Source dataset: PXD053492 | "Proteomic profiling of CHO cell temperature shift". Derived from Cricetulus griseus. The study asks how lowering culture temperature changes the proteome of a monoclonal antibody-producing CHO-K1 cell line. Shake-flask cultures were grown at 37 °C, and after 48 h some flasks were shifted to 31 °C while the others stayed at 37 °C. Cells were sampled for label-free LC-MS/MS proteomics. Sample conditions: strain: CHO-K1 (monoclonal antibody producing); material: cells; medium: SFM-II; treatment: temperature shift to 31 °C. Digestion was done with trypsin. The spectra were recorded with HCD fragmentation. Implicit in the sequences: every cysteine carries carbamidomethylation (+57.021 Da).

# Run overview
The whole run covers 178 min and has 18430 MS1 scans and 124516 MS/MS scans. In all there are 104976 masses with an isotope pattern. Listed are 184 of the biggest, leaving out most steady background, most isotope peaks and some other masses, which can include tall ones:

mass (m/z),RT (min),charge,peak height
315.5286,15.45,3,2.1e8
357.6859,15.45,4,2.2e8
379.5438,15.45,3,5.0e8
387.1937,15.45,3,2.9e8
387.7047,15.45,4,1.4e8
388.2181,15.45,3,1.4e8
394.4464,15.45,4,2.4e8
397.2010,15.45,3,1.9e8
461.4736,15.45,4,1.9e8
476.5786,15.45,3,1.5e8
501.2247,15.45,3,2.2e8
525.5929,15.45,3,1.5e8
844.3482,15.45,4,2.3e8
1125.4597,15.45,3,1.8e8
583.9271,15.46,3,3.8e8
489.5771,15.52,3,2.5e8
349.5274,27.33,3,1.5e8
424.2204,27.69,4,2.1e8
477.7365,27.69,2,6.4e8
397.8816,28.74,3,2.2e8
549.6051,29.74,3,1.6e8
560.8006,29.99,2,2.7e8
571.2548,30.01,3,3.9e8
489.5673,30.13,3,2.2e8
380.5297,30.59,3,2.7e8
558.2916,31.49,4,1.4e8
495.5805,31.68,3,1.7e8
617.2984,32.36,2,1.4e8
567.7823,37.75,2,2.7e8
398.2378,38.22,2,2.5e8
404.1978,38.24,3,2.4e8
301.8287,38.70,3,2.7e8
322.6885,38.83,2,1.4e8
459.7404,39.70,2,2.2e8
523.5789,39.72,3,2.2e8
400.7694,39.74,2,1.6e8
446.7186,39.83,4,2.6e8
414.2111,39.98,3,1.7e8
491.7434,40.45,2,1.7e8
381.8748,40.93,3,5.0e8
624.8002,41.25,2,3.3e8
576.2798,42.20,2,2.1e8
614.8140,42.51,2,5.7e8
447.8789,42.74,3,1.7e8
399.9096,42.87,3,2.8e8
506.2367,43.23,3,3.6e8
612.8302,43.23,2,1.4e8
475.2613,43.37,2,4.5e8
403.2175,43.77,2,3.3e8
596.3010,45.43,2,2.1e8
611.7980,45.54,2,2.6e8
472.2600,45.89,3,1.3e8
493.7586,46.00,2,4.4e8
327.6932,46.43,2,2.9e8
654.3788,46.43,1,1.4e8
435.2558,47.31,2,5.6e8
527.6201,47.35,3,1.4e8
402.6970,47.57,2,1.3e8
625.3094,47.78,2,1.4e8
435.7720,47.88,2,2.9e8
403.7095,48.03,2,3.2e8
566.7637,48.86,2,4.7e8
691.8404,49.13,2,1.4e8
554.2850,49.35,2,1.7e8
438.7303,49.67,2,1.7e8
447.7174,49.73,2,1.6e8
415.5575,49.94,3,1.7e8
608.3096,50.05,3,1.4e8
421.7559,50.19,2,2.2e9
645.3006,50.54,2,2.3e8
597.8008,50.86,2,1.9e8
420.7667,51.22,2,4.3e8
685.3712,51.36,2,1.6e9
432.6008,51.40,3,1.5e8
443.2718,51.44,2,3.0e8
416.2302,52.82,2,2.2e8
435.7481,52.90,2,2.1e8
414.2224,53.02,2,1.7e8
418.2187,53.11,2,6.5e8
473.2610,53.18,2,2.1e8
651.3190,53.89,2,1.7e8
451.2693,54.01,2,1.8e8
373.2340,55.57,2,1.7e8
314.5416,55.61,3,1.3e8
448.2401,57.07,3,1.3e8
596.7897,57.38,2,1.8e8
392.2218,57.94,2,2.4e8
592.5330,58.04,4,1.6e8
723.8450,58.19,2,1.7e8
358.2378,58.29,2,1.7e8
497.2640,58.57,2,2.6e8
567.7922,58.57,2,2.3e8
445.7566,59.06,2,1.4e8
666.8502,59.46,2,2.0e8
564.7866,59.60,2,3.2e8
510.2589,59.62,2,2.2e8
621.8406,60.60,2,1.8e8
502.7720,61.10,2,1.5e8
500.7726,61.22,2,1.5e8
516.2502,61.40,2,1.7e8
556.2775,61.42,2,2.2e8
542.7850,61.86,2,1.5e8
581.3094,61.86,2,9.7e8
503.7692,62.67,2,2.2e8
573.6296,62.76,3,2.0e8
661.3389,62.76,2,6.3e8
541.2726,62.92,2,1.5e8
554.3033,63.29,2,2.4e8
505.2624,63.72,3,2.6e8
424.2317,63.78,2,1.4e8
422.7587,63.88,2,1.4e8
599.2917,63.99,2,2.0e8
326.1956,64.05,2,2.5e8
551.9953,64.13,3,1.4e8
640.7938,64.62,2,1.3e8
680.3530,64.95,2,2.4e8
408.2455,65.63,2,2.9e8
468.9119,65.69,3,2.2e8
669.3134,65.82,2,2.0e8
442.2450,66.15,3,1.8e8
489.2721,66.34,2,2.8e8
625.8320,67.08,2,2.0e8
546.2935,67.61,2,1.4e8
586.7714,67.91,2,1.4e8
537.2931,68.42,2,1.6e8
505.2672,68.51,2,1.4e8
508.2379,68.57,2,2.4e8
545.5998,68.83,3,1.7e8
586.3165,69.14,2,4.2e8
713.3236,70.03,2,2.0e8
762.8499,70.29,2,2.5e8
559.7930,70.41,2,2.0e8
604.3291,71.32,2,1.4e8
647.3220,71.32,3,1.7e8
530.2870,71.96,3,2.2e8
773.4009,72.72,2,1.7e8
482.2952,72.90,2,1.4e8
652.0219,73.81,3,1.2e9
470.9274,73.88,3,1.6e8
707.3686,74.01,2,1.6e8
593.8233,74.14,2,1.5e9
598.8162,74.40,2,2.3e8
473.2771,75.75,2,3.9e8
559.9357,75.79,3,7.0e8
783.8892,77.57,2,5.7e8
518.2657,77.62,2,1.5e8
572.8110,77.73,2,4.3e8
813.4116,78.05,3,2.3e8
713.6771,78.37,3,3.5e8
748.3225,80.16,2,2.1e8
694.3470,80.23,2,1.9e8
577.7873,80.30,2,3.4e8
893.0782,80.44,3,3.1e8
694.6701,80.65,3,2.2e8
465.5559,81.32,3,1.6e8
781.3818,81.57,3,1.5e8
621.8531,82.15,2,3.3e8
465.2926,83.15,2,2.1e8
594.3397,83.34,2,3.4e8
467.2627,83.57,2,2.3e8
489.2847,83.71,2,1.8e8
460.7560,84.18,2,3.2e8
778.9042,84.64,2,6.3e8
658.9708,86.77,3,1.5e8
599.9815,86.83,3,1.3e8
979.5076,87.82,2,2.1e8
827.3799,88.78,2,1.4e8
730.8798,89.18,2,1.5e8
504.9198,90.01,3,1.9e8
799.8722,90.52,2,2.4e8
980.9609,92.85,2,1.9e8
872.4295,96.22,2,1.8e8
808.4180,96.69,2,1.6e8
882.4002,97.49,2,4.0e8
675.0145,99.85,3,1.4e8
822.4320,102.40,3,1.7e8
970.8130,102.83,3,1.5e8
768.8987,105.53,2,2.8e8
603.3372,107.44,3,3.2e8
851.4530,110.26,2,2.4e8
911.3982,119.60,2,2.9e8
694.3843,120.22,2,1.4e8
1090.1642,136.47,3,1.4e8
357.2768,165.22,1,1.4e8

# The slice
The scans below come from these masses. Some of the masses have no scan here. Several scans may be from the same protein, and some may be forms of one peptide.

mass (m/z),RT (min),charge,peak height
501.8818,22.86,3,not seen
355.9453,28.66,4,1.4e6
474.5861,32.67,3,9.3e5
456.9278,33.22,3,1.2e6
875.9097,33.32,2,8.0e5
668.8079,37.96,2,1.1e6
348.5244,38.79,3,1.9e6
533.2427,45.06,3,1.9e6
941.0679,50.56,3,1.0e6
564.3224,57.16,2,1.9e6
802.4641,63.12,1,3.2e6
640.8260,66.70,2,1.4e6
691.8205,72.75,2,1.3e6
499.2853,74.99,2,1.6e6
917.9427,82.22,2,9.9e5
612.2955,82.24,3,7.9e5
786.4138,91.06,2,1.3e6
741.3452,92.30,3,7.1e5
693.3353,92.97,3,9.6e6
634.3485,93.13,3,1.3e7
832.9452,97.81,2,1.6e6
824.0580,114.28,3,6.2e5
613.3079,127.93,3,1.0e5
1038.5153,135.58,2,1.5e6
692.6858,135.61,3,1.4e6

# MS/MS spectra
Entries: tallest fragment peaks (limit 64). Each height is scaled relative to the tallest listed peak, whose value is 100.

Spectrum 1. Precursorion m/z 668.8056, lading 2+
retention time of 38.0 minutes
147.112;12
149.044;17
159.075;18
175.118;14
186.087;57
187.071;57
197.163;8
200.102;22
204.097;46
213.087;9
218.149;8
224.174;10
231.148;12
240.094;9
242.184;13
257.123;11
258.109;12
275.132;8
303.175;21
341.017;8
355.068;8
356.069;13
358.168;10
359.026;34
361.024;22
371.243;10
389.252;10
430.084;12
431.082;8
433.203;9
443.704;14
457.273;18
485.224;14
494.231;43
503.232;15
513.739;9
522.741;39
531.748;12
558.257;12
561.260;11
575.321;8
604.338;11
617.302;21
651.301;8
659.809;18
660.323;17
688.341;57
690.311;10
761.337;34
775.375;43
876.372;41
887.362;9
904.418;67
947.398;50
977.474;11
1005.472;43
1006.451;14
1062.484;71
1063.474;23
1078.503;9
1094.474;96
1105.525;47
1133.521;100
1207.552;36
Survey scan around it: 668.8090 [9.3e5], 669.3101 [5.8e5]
Putative peptide: RLSEMASETGAQG
Certainty: 0.99
Protein: [F-actin]-monooxygenase MICAL1 (Mical1, A0A9J7JDS3)
Peak identities:
y2 204.097
y3 275.132
y5 433.203
b5 617.302
b6 688.341
b7 775.375
b8 904.418
b9 1005.472
b9²⁺ 503.232
b10 1062.484
b10²⁺ 531.748
b11 1133.521
y2-H2O 186.087
y2-NH3 187.071
y3-H2O 257.123
y3-NH3 258.109
b8-H2O²⁺ 443.704
b9-H2O²⁺ 494.231
b10-H2O²⁺ 522.741
b11-H2O²⁺ 558.257
a9 977.474
a11 1105.525
precursor-H2O²⁺ 659.809
int AS 159.075
int AQ 200.102
int TGAQ 358.168
Likely interfering peptide: KLFADAEEEQR, charge 2, m/z 668.33; its peaks: y1 175.118, b2 242.184, y2 303.175, b3 389.252, y4 561.260, y6 761.337, y7 876.372, y8 947.398, y9 1094.474, y10 1207.552

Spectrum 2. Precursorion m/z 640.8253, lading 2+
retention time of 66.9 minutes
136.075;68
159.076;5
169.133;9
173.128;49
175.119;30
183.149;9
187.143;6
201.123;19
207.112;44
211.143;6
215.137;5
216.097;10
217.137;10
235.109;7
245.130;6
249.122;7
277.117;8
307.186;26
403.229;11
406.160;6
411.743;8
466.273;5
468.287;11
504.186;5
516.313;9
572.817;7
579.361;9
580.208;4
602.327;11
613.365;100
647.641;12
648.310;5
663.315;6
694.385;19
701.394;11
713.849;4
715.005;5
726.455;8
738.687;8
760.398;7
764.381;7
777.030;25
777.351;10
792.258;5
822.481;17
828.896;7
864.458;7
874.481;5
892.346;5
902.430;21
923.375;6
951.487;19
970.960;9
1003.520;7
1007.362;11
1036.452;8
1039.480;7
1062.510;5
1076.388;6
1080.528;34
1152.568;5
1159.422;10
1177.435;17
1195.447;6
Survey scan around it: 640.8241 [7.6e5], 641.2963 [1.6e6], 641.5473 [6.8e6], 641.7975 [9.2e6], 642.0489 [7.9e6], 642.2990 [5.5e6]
Putative peptide: TVESYVQEAVR
Certainty: 0.99
Protein: Alanine--tRNA ligase (AARS, A0A8C2LLN4)
Peak identities:
y1 175.119
y5 602.327
y6 701.394
y7 864.458
y8 951.487
y9 1080.528
b2 201.123
y9-H2O 1062.510
a2 173.128
imm Y 136.075
Likely interfering peptide: SQSSHSYDDSTLPLIDR, charge 3, m/z 640.97; its peaks: b2 216.097, y3 403.229, y4 516.313, y5 613.365, y6 726.455, b8 892.346, b9 1007.362, b11 1195.447

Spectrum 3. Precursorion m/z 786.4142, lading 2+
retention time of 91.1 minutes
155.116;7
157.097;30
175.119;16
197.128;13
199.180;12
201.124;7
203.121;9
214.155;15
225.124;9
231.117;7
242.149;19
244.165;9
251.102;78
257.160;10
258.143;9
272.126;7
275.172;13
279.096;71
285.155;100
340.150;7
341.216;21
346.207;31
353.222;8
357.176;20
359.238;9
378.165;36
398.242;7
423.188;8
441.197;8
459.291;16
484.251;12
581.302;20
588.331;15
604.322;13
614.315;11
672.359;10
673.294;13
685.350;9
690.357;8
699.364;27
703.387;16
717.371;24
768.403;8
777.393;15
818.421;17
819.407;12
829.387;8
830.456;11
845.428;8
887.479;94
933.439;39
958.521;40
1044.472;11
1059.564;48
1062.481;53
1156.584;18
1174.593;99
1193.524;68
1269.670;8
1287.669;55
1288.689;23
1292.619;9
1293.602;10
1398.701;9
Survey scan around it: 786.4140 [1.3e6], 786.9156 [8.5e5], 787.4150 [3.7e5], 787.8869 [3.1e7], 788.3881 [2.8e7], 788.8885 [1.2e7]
Putative peptide: GVQLDTAGLEELAQK
Certainty: 0.99
Protein: Alanine--tRNA ligase (AARS, A0A8C2LLN4)
Peak identities:
y2 275.172
y3 346.207
y4 459.291
y5 588.331
y6 717.371
y7 830.456
y8 887.479
y9 958.521
y10 1059.564
y11 1174.593
y12 1287.669
b2 157.097
b3 285.155
b4 398.242
b6 614.315
b7 685.350
y2-NH3 258.143
y6-H2O 699.364
y11-H2O 1156.584
y12-H2O 1269.670
y13-NH3 1398.701
a3 257.160
int QL-CO 214.155
int QL 242.149
int VQL 341.216
int QLD 357.176

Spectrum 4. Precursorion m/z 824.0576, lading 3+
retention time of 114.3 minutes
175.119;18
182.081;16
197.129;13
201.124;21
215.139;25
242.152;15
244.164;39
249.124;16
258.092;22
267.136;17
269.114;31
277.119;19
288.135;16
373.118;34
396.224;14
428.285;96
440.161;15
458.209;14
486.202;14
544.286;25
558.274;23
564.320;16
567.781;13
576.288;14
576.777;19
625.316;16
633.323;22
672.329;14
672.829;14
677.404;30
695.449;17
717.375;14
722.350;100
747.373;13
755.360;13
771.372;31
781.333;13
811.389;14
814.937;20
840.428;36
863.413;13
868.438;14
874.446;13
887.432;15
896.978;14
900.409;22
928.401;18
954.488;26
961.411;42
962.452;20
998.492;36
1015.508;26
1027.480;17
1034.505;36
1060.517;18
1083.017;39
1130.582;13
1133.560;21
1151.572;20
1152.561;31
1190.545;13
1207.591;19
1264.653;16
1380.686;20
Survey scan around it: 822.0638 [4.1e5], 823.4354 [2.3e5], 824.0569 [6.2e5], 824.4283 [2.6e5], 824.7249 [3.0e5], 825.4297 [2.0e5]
Putative peptide: GTFPCDISVLDIHQDLDWNPK
Certainty: 0.99
Protein: Ubiquitin carboxyl-terminal hydrolase 47 (Usp47, A0A9J7FV92)
Peak identities:
y2 244.164
y4 544.286
y7 887.432
y8 1015.508
y9 1152.561
y9²⁺ 576.777
y10²⁺ 633.323
y11 1380.686
y12²⁺ 747.373
y14²⁺ 840.428
y15²⁺ 896.978
y16²⁺ 954.488
y17²⁺ 1034.505
y18²⁺ 1083.017
y18³⁺ 722.350
y19³⁺ 771.372
y6-NH3 755.360
y9-H2O²⁺ 567.781
b3-H2O 288.135
int PCD 373.118
int PCDI 486.202

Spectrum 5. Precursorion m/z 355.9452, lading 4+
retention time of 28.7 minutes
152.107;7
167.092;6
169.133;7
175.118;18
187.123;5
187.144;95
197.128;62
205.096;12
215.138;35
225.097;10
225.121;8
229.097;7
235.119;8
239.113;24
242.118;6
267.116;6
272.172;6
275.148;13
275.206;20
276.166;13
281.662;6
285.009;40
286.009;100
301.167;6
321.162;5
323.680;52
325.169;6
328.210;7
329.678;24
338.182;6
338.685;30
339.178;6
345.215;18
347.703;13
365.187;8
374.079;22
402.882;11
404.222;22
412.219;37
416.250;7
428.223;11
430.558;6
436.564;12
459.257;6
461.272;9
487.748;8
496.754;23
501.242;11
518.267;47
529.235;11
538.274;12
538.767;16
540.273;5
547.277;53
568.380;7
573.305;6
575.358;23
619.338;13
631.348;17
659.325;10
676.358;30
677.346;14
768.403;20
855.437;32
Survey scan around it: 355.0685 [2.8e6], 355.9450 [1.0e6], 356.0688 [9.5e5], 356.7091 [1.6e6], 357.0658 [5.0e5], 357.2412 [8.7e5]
Putative peptide: LTLTHSHINGATR
Certainty: 0.99
Protein: E3 ubiquitin/ISG15 ligase TRIM25 (Trim25, A0A8C2M594)
Peak identities:
y1 175.118
y2 276.166
y4 404.222
y5 518.267
y6 631.348
y7 768.403
y8 855.437
y8²⁺ 428.223
y9²⁺ 496.754
y10²⁺ 547.277
y10³⁺ 365.187
y11³⁺ 402.882
y12³⁺ 436.564
b2 215.138
b11²⁺ 573.305
y5-NH3 501.242
y9-H2O²⁺ 487.748
y10-H2O²⁺ 538.274
y10-NH3²⁺ 538.767
b2-H2O 197.128
a2 187.144
int HS 225.097
int TH 239.113
int SHI 338.182

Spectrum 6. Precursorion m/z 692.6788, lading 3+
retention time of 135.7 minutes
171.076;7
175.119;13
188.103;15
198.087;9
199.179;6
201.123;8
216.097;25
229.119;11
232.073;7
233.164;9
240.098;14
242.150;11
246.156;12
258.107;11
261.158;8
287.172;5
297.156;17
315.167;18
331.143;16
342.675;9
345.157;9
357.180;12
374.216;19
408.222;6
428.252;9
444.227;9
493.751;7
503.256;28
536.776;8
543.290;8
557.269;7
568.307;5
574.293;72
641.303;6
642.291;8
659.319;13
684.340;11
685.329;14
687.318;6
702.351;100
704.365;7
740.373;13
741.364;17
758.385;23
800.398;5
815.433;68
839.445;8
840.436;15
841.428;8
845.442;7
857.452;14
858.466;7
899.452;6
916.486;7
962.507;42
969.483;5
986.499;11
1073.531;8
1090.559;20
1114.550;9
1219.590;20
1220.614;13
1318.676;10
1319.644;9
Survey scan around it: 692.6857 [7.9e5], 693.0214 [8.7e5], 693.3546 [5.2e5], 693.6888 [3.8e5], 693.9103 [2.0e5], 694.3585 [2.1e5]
Putative peptide: NTVLCAVVEQFLQAEQAR
Certainty: 0.90
Protein: E3 ubiquitin/ISG15 ligase TRIM25 (Trim25, A0A8C2M594)
Peak identities:
y1 175.119
y2 246.156
y3 374.216
y4 503.256
y5 574.293
y6 702.351
y7 815.433
y7²⁺ 408.222
y8 962.507
y9 1090.559
y10 1219.590
y11 1318.676
b2 216.097
b3 315.167
b4 428.252
b6 659.319
b7 758.385
b8 857.452
b9 986.499
b10 1114.550
y5-NH3 557.269
y6-H2O 684.340
y6-NH3 685.329
y6-H2O²⁺ 342.675
y9-NH3 1073.531
y9-H2O²⁺ 536.776
b2-H2O 198.087
b3-H2O 297.156
b6-H2O 641.303
b6-NH3 642.291
b7-H2O 740.373
b7-NH3 741.364
b8-H2O 839.445
b8-NH3 840.436
b9-NH3 969.483
a2 188.103
a3 287.172
int TV 201.123
int VE 229.119
int CA 232.073
int FL-CO 233.164
int EQ-H2O 240.098
int LQ 242.150
int EQ 258.107
int FL 261.158
int CAV 331.143
int LCA 345.157
int VLCA 444.227

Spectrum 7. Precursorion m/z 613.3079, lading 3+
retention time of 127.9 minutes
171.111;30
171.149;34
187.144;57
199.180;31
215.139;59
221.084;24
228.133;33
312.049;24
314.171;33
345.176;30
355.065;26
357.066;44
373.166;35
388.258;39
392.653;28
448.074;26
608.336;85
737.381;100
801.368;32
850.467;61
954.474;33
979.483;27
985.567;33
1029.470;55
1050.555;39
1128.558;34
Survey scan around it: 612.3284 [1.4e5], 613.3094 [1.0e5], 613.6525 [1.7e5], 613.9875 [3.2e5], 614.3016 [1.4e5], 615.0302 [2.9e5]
Putative peptide: unassigned

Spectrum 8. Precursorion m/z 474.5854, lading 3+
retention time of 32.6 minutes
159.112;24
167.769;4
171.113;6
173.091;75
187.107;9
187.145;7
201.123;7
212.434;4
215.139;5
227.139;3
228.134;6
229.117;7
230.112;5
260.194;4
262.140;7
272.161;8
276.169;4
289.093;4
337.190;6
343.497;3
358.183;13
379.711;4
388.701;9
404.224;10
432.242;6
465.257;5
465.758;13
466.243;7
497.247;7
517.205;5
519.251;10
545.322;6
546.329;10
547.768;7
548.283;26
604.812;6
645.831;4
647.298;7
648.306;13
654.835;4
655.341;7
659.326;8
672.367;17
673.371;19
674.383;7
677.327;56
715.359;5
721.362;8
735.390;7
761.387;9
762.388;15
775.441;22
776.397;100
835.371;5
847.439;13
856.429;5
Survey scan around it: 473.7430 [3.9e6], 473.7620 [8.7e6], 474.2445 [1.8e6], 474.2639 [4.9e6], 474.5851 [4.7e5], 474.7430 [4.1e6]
Against scan 5, the neutral mass is about 0.98 Da heavier. Shared peaks include that scan's b2, y2 and y4. Moved by the same mass, divided by the ion's charge: that scan's y5 to 519.251, y8 to 856.429, y9²⁺ to 497.247, y10²⁺ to 547.768.
Putative peptide: LTLTHSHIN(deam)GATR
Certainty: 0.90
Protein: E3 ubiquitin/ISG15 ligase TRIM25 (Trim25, A0A8C2M594)
Peak identities:
y2 276.169
y4 404.224
y5 519.251
y8 856.429
y9²⁺ 497.247
y10²⁺ 547.768
y12²⁺ 654.835
b2 215.139
y12-H2O²⁺ 645.831
a2 187.145

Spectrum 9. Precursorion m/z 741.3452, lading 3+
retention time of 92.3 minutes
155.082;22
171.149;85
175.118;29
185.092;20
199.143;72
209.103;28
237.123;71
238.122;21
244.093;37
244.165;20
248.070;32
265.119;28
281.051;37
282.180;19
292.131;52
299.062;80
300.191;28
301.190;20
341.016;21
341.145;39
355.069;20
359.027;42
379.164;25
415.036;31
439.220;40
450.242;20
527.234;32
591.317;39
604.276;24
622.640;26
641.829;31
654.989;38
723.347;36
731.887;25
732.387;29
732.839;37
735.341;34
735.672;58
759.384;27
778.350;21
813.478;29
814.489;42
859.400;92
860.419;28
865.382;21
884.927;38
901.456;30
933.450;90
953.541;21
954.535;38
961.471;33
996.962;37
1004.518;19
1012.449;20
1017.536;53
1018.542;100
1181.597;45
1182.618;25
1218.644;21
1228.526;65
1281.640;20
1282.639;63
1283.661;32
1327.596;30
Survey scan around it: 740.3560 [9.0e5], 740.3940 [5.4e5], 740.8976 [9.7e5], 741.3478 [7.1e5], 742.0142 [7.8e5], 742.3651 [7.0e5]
Putative peptide: QTAGFPGVHVTDFSSSWADGR
Certainty: 0.99
Protein: [F-actin]-monooxygenase MICAL1 (Mical1, A0A9J7JDS3)
Peak identities:
y1 175.118
y7 778.350
y8 865.382
y9 1012.449
y11 1228.526
y12 1327.596
y13²⁺ 732.839
y16²⁺ 859.400
y19²⁺ 996.962
b4-NH3 341.145
b9-H2O²⁺ 439.220
precursor-H2O³⁺ 735.341
precursor-NH3³⁺ 735.672
int ADG 244.093

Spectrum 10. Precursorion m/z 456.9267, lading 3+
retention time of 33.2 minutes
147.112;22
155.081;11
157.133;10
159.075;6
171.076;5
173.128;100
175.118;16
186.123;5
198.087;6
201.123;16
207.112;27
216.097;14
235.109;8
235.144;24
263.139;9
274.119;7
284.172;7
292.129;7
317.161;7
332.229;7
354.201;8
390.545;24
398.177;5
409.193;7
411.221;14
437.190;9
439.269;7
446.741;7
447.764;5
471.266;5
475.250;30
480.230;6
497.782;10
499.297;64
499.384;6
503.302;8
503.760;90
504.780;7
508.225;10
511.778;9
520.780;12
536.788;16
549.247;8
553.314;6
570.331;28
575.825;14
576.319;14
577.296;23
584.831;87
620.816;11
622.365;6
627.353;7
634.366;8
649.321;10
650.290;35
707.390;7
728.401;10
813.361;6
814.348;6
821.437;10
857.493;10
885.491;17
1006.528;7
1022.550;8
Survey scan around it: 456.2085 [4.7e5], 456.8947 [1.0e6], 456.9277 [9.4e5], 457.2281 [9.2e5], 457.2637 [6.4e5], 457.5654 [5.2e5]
Putative peptide: TVYQVRPQLHK
Certainty: 0.99
Protein: E3 ubiquitin/ISG15 ligase TRIM25 (Trim25, A0A8C2M594)
Peak identities:
y1 147.112
y2 284.172
y5 622.365
y7²⁺ 439.269
y8²⁺ 503.302
y9²⁺ 584.831
y10²⁺ 634.366
b2 201.123
y9-NH3²⁺ 576.319
a2 173.128

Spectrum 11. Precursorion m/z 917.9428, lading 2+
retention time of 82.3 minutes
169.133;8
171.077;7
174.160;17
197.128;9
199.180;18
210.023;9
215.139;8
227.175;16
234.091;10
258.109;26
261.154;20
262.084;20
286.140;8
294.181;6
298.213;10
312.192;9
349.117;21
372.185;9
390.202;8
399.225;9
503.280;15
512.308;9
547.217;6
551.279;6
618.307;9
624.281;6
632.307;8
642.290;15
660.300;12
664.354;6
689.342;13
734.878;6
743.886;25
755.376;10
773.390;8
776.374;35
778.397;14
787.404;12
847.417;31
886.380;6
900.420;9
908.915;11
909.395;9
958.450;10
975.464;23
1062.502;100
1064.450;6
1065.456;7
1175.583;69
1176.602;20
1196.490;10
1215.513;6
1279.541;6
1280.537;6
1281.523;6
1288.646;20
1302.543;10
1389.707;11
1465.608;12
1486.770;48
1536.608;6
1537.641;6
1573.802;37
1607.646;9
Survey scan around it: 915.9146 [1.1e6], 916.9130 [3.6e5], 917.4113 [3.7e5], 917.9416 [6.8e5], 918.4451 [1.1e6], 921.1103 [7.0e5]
Putative peptide: TCSPTLLSQASADLENK
Certainty: 0.99
Protein: E3 ubiquitin/ISG15 ligase TRIM25 (Trim25, A0A8C2M594)
Peak identities:
y2 261.154
y4 503.280
y5 618.307
y6 689.342
y7 776.374
y8 847.417
y9 975.464
y10 1062.502
y11 1175.583
y13 1389.707
y14 1486.770
y14²⁺ 743.886
y15 1573.802
y15²⁺ 787.404
b2 262.084
b3 349.117
b5 547.217
b6 660.300
b7 773.390
y3-H2O 372.185
y9-NH3 958.450
y14-H2O²⁺ 734.878
y15-H2O²⁺ 778.397
b6-H2O 642.290
b7-H2O 755.376
a2 234.091
a6 632.307
int TL-H2O 197.128
int LL-CO 199.180
int TL 215.139
int LL 227.175
int SPT 286.140
int PTL-H2O 294.181
int PTL 312.192
int SPTL 399.225
int PTLLS 512.308

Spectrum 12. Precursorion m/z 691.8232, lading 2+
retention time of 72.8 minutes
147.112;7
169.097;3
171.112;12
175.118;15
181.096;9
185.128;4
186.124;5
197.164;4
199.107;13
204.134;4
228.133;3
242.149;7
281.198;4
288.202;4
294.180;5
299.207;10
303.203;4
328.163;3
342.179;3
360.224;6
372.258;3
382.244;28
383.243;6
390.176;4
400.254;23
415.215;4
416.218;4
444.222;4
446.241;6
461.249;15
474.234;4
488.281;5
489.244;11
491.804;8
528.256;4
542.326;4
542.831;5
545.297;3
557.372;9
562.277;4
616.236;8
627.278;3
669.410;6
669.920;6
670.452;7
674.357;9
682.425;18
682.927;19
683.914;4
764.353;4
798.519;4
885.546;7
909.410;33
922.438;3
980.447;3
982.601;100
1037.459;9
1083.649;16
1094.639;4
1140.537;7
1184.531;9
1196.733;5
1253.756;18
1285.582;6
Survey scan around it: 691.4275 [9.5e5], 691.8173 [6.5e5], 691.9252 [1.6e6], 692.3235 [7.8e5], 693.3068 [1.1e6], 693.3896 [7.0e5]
Putative peptide: PTFGAPGQSMDFK
Certainty: 0.99
Protein: E3 ubiquitin/ISG15 ligase TRIM25 (Trim25, A0A8C2M594)
Peak identities:
y1 147.112
y2 294.180
y5 627.278
y8 909.410
y9 980.447
y10 1037.459
y11 1184.531
y12 1285.582
b2 199.107
b5 474.234
b2-H2O 181.096
b3-H2O 328.163
a2 171.112
a5 446.241

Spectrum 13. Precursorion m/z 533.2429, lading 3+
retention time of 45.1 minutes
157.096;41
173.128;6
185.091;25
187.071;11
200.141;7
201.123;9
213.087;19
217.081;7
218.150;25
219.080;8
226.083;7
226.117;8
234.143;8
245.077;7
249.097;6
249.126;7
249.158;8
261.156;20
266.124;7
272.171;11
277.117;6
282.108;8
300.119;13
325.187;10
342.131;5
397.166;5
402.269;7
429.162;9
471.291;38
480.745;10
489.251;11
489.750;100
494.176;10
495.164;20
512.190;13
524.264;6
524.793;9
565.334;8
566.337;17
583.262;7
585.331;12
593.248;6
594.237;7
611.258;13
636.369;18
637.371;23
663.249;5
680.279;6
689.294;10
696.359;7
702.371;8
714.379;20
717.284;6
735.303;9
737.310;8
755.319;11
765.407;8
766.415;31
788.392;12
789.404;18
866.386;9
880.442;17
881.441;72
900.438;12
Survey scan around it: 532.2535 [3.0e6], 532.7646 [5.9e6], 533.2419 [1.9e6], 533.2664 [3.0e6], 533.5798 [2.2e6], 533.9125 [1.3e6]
Putative peptide: QHMDVSGEENPLNK
Certainty: 0.99
Protein: Aminopeptidase B (Rnpep, A0A8C2MKF9)
Peak identities:
y2 261.156
y4 471.291
y5 585.331
y6 714.379
y8 900.438
b2 266.124
b3 397.166
b4 512.190
b5 611.258
b7 755.319
y6-H2O 696.359
b2-NH3 249.097
b4-H2O 494.176
b4-NH3 495.164
b5-H2O 593.248
b5-NH3 594.237
b6-H2O 680.279
b7-H2O 737.310
a5 583.262
int NPL 325.187
Likely interfering peptide: SPDEAYAIAK, charge 2, m/z 532.76; its peaks: b2 185.091, y2 218.150, b3 300.119, y4 402.269, b4 429.162, y5 565.334, y6 636.369, y7 765.407, y8 880.442

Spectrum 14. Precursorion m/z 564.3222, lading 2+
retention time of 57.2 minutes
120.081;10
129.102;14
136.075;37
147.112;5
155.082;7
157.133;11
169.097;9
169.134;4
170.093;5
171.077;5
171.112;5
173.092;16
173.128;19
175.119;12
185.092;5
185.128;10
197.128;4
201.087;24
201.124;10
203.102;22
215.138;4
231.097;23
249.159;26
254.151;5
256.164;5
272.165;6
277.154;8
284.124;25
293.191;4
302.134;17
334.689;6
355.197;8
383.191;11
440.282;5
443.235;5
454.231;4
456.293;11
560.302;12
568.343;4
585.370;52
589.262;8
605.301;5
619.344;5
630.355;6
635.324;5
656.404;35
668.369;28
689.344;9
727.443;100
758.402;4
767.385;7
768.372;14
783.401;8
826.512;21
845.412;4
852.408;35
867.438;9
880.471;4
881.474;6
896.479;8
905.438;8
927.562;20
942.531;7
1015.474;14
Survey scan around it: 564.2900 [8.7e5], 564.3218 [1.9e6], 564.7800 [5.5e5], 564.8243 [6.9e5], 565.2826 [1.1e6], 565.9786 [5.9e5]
Putative peptide: AETVAAPITVR
Certainty: 0.99
Protein: Ubiquitin carboxyl-terminal hydrolase 47 (Usp47, A0A9J7FV92)
Peak identities:
y1 175.119
y5 585.370
y5²⁺ 293.191
y6 656.404
y7 727.443
y8 826.512
y9 927.562
b2 201.087
b3 302.134
y5-NH3 568.343
b3-H2O 284.124
b4-H2O 383.191
b5-H2O 454.231
a2 173.092
int AP 169.097
int VA 171.112
int TV-CO 173.128
int IT-H2O 197.128
int TV 201.124
int ET-CO 203.102
int IT 215.138
int ET 231.097
Likely interfering peptide: LYYEGLQDK, charge 2, m/z 564.78; its peaks: y1 147.112, b2 277.154, y5 560.302, y6 689.344, y7 852.408, y8 1015.474

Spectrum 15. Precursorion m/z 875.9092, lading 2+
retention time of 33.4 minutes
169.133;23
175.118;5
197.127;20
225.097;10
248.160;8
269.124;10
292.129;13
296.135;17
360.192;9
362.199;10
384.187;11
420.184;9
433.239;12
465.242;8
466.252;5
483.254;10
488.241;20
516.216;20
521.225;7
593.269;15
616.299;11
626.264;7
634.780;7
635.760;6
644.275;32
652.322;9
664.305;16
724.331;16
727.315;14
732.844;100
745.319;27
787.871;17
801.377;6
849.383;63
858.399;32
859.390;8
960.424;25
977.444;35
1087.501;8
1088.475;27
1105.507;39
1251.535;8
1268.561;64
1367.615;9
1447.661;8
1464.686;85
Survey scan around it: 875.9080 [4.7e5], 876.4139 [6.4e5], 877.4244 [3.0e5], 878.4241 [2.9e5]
Putative peptide: ASQPVYQQGQACANTK
Certainty: 0.99
Protein: [F-actin]-monooxygenase MICAL1 (Mical1, A0A9J7JDS3)
Peak identities:
y2 248.160
y3 362.199
y4 433.239
y5 593.269
y6 664.305
y8 849.383
y9 977.444
y10 1105.507
y11 1268.561
y11²⁺ 634.780
y12 1367.615
y13 1464.686
y13²⁺ 732.844
b4 384.187
b5 483.254
b10 1087.501
y9-NH3 960.424
y10-NH3 1088.475
y11-NH3 1251.535
y11-NH3²⁺ 626.264
y13-NH3 1447.661
y13-NH3²⁺ 724.331
y14-H2O²⁺ 787.871
b3-H2O 269.124
b5-H2O 465.242
int PV-CO 169.133
int PV 197.127
int YQ 292.129
int PVY 360.192
int YQQ 420.184

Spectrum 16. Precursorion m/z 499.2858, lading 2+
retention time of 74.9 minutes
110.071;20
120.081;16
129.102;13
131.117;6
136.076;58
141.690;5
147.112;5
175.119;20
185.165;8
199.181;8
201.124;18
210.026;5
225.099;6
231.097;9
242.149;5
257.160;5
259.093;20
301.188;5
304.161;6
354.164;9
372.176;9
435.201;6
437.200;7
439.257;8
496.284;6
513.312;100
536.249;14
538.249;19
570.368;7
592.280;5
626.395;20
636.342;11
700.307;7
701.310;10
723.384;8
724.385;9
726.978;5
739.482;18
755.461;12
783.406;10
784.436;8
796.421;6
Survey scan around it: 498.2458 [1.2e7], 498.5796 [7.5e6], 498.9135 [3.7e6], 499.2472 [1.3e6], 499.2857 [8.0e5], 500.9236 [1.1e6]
Putative peptide: EELIPQLR
Certainty: 0.98
Protein: Ubiquitin carboxyl-terminal hydrolase 47 (Usp47, A0A9J7FV92)
Peak identities:
y1 175.119
y4 513.312
y4²⁺ 257.160
y5 626.395
y6 739.482
b2 259.093
b3 372.176
y4-NH3 496.284
b3-H2O 354.164
a2 231.097

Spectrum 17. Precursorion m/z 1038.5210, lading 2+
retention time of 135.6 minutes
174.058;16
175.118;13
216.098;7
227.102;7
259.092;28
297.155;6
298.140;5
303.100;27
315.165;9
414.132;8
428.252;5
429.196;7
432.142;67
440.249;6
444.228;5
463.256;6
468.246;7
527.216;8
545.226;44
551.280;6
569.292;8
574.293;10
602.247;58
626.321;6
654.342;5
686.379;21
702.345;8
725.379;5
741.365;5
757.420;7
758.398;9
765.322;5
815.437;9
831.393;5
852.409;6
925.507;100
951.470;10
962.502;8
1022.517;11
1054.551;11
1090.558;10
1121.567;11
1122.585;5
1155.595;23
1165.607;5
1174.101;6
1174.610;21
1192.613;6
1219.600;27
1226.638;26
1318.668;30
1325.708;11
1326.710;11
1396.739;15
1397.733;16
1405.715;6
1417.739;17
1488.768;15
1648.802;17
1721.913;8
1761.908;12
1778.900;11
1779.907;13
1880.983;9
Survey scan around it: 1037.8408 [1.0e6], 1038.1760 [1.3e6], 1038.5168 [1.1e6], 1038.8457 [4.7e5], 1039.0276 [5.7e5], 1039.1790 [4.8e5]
Same neutral mass as scan 6, in a different charge state and at about the same time. Recurring here: that scan's y1, y5, y6, y7, y8, y9, y10 and y11.
Putative peptide: NTVLCAVVEQFLQAEQAR
Certainty: 0.99
Protein: E3 ubiquitin/ISG15 ligase TRIM25 (Trim25, A0A8C2M594)
Peak identities:
y1 175.118
y5 574.293
y6 702.345
y7 815.437
y8 962.502
y9 1090.558
y10 1219.600
y11 1318.668
y12 1417.739
y13 1488.768
y14 1648.802
y15 1761.908
b2 216.098
b3 315.165
b4 428.252
b3-H2O 297.155
b3-NH3 298.140
b7-NH3 741.365
int VLCA 444.228

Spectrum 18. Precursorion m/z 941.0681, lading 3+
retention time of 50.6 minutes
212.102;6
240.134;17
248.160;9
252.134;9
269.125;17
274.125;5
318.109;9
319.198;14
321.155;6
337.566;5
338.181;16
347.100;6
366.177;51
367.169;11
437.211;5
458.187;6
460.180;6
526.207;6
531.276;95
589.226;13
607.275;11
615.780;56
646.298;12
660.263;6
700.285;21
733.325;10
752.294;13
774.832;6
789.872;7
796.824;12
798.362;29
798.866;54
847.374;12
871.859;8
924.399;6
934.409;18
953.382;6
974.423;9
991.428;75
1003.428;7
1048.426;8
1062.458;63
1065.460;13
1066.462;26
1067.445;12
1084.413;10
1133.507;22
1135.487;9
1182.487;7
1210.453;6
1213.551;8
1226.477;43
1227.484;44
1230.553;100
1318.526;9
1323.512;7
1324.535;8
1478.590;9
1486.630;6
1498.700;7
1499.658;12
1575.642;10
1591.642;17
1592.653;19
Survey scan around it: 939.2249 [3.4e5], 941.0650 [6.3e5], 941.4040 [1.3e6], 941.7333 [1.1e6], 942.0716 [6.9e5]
Putative peptide: AAMGEEYKADCPPGNPAAGSNSDPDATK
Certainty: 0.99
Protein: Tryptophan--tRNA ligase, cytoplasmic (Wars1, A0A8C2MNR7)
Peak identities:
y2 248.160
y3 319.198
y5 531.276
y6 646.298
y7 733.325
y7²⁺ 367.169
y8 847.374
y9 934.409
y10 991.428
y11 1062.458
y12 1133.507
y13 1230.553
y13²⁺ 615.780
y17²⁺ 798.362
b3 274.125
b5 460.180
b6 589.226
b7 752.294
b10 1066.462
b11 1226.477
b12 1323.512
b15 1591.642
y13-NH3²⁺ 607.275
b10-H2O 1048.426
b17-NH3²⁺ 871.859
int NP 212.102
int PAA 240.134
int PPG 252.134
int PGN 269.125
int MGE 318.109
int ADC 347.100
int PPGN 366.177
int PGNPA 437.211
y17²⁺ 13C 798.866
b11 13C 1227.484
b15 13C 1592.653

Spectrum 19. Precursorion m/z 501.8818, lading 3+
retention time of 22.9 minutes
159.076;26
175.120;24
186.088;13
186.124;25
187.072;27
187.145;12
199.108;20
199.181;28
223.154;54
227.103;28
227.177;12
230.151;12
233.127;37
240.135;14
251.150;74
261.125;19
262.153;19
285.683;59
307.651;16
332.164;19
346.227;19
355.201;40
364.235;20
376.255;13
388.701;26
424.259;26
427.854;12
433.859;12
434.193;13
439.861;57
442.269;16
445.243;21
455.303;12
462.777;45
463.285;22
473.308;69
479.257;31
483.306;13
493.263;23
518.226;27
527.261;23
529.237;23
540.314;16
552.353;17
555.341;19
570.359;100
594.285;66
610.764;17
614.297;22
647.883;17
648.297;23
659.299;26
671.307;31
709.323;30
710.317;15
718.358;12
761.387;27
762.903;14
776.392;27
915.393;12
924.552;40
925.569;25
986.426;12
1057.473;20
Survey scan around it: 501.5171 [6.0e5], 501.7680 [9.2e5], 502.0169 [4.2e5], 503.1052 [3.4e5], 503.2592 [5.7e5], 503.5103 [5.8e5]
Putative peptide: ADPYAADEGSGEGHK
Certainty: 0.99
Protein: Ubiquitin carboxyl-terminal hydrolase 47 (Usp47, A0A9J7FV92)
Peak identities:
y5 527.261
y6 614.297
y6²⁺ 307.651
y7 671.307
y9 915.393
y10 986.426
y11 1057.473
y11²⁺ 529.237
y12²⁺ 610.764
y13²⁺ 659.299
b2 187.072
b5 518.226
a2 159.076

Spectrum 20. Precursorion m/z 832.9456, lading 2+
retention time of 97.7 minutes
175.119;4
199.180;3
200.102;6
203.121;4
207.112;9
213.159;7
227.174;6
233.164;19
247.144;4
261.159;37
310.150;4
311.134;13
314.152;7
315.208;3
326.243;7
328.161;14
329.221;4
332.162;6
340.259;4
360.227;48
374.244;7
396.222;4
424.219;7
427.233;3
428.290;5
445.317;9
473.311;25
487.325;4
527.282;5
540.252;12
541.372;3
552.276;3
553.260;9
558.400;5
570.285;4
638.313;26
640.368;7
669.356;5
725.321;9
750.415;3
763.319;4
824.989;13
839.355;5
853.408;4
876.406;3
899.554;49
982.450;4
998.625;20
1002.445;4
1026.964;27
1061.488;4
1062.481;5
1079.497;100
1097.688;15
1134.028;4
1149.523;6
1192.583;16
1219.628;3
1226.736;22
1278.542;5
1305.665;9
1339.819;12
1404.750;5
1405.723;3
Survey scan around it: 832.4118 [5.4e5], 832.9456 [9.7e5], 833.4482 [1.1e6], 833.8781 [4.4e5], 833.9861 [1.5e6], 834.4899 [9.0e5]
Putative peptide: LFVLLPEQSPGSYSK
Certainty: 0.99
Protein: Ubiquitin carboxyl-terminal hydrolase 47 (Usp47, A0A9J7FV92)
Peak identities:
y6 638.313
y8 853.408
y9 982.450
y10 1079.497
y10²⁺ 540.252
y11 1192.583
y12 1305.665
b2 261.159
b3 360.227
b4 473.311
y10-H2O 1061.488
y10-NH3 1062.481
a2 233.164
a4 445.317
int LL-CO 199.180
int VL 213.159
int LL 227.174
int FV 247.144
int VLL 326.243

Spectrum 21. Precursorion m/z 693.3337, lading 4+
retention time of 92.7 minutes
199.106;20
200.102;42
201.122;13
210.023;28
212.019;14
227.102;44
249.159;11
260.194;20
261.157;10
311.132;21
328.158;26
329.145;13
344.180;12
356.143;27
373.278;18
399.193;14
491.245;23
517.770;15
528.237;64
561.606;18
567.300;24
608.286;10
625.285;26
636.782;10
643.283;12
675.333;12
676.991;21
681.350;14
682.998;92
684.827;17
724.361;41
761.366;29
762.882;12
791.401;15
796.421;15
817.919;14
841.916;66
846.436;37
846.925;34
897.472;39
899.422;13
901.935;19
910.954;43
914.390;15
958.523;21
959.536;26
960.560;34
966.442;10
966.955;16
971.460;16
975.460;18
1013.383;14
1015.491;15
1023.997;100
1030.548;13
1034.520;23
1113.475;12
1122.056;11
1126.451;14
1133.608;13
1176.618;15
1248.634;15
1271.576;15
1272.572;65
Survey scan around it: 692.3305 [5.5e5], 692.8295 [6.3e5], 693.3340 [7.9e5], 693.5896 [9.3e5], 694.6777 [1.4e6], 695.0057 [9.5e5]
Putative peptide: AQQAEPVPEEGLCLDVHTLEELHR
Certainty: 0.90
Protein: Alanine--tRNA ligase (AARS, A0A8C2LLN4)
Peak identities:
y6 796.421
y7 897.472
y8 1034.520
y8²⁺ 517.770
y9 1133.608
y9²⁺ 567.300
y10 1248.634
y11²⁺ 681.350
y12²⁺ 761.366
y13²⁺ 817.919
y14²⁺ 846.436
y15²⁺ 910.954
y16²⁺ 975.460
y17²⁺ 1023.997
y17³⁺ 682.998
y19²⁺ 1122.056
y20³⁺ 791.401
b2 200.102
b3 328.158
b4 399.193
b5 528.237
b6 625.285
b7 724.361
y15-H2O²⁺ 901.935
y16-NH3²⁺ 966.955
y17-NH3²⁺ 1015.491
b3-NH3 311.132
int EP-CO 199.106
int EP 227.102
int QAE 329.145
int TLE 344.180
int PEE 356.143

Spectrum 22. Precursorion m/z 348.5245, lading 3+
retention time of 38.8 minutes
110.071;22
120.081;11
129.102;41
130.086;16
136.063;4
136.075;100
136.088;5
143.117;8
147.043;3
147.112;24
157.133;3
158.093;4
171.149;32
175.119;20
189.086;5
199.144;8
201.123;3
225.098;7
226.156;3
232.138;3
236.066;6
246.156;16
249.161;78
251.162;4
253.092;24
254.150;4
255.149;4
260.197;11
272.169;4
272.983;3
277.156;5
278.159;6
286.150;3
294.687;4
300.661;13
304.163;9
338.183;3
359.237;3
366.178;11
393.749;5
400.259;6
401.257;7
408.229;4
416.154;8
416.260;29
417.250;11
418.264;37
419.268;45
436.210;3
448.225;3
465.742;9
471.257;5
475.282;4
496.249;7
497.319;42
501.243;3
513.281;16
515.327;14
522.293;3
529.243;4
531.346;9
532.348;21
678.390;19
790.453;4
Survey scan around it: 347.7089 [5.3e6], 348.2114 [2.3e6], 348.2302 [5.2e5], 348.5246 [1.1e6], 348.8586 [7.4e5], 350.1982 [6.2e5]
Putative peptide: IDHYVGIAR
Certainty: 0.99
Protein: Reticulon (LOC100752666, A0A8C2MJ08)
Peak identities:
y1 175.119
y2 246.156
y3 359.237
y4 416.260
y5 515.327
y6 678.390
y7²⁺ 408.229
y8²⁺ 465.742
b3 366.178
b4 529.243
y1-NH3 158.093
a2 201.123
a3 338.183
a4 501.243
int DHY 416.154
imm H 110.071
imm Y 136.075

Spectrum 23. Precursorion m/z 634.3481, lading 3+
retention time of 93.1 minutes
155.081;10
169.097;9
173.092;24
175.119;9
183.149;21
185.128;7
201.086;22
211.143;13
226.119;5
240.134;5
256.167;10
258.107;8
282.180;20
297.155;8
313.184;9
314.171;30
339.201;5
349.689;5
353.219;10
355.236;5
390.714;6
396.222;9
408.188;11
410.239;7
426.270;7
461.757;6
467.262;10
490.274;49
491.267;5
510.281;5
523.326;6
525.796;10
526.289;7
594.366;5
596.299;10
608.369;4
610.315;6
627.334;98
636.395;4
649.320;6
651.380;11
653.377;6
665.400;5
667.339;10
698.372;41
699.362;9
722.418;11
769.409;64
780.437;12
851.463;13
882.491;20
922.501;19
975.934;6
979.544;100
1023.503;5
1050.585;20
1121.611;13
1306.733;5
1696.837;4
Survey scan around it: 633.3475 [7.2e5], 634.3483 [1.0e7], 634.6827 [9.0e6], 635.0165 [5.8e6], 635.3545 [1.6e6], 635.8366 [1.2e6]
Putative peptide: none found

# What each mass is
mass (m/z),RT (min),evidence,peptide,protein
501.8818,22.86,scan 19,ADPYAADEGSGEGHK,Usp47
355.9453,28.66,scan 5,LTLTHSHINGATR,Trim25
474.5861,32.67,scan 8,LTLTHSHIN(deam)GATR,Trim25
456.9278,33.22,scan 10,TVYQVRPQLHK,Trim25
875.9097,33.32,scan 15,ASQPVYQQGQACANTK,Mical1
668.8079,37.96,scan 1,RLSEMASETGAQG,Mical1
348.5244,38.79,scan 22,IDHYVGIAR,Reticulon (A0A8C2MJ08)
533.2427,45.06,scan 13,QHMDVSGEENPLNK,Rnpep
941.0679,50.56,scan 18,AAMGEEYKADCPPGNPAAGSNSDPDATK,Wars1
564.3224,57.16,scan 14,AETVAAPITVR,Usp47
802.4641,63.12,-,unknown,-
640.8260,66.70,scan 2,TVESYVQEAVR,AARS
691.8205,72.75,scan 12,PTFGAPGQSMDFK,Trim25
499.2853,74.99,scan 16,EELIPQLR,Usp47
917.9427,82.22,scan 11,TCSPTLLSQASADLENK,Trim25
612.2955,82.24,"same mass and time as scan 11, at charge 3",TCSPTLLSQASADLENK,Trim25
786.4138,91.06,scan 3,GVQLDTAGLEELAQK,AARS
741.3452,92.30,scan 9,QTAGFPGVHVTDFSSSWADGR,Mical1
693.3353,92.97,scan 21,AQQAEPVPEEGLCLDVHTLEELHR,AARS
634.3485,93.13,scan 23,unknown,-
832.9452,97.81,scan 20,LFVLLPEQSPGSYSK,Usp47
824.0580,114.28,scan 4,GTFPCDISVLDIHQDLDWNPK,Usp47
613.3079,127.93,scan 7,unknown,-
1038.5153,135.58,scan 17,NTVLCAVVEQFLQAEQAR,Trim25
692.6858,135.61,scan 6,NTVLCAVVEQFLQAEQAR,Trim25

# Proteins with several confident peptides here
- Scans 1, 9 and 15: 3 peptides of [F-actin]-monooxygenase MICAL1 (Mical1, A0A9J7JDS3). These scans cover residues 71-86, 520-540 and 1042-1054 of its 1054 residues.
- Scans 2, 3 and 21: 3 peptides of Alanine--tRNA ligase (AARS, A0A8C2LLN4). These scans cover residues 456-470, 476-499 and 674-684 of its 980 residues.
- Scans 4, 14, 16, 19 and 20: 5 peptides of Ubiquitin carboxyl-terminal hydrolase 47 (Usp47, A0A9J7FV92). These scans cover residues 725-735, 824-838, 1036-1050, 1157-1164 and 1277-1297 of its 1375 residues.
- Scans 5, 6, 8, 10, 11, 12 and 17: 5 peptides of E3 ubiquitin/ISG15 ligase TRIM25 (Trim25, A0A8C2M594). These scans cover residues 55-83, 181-197, 202-214 and 408-420 of its 635 residues.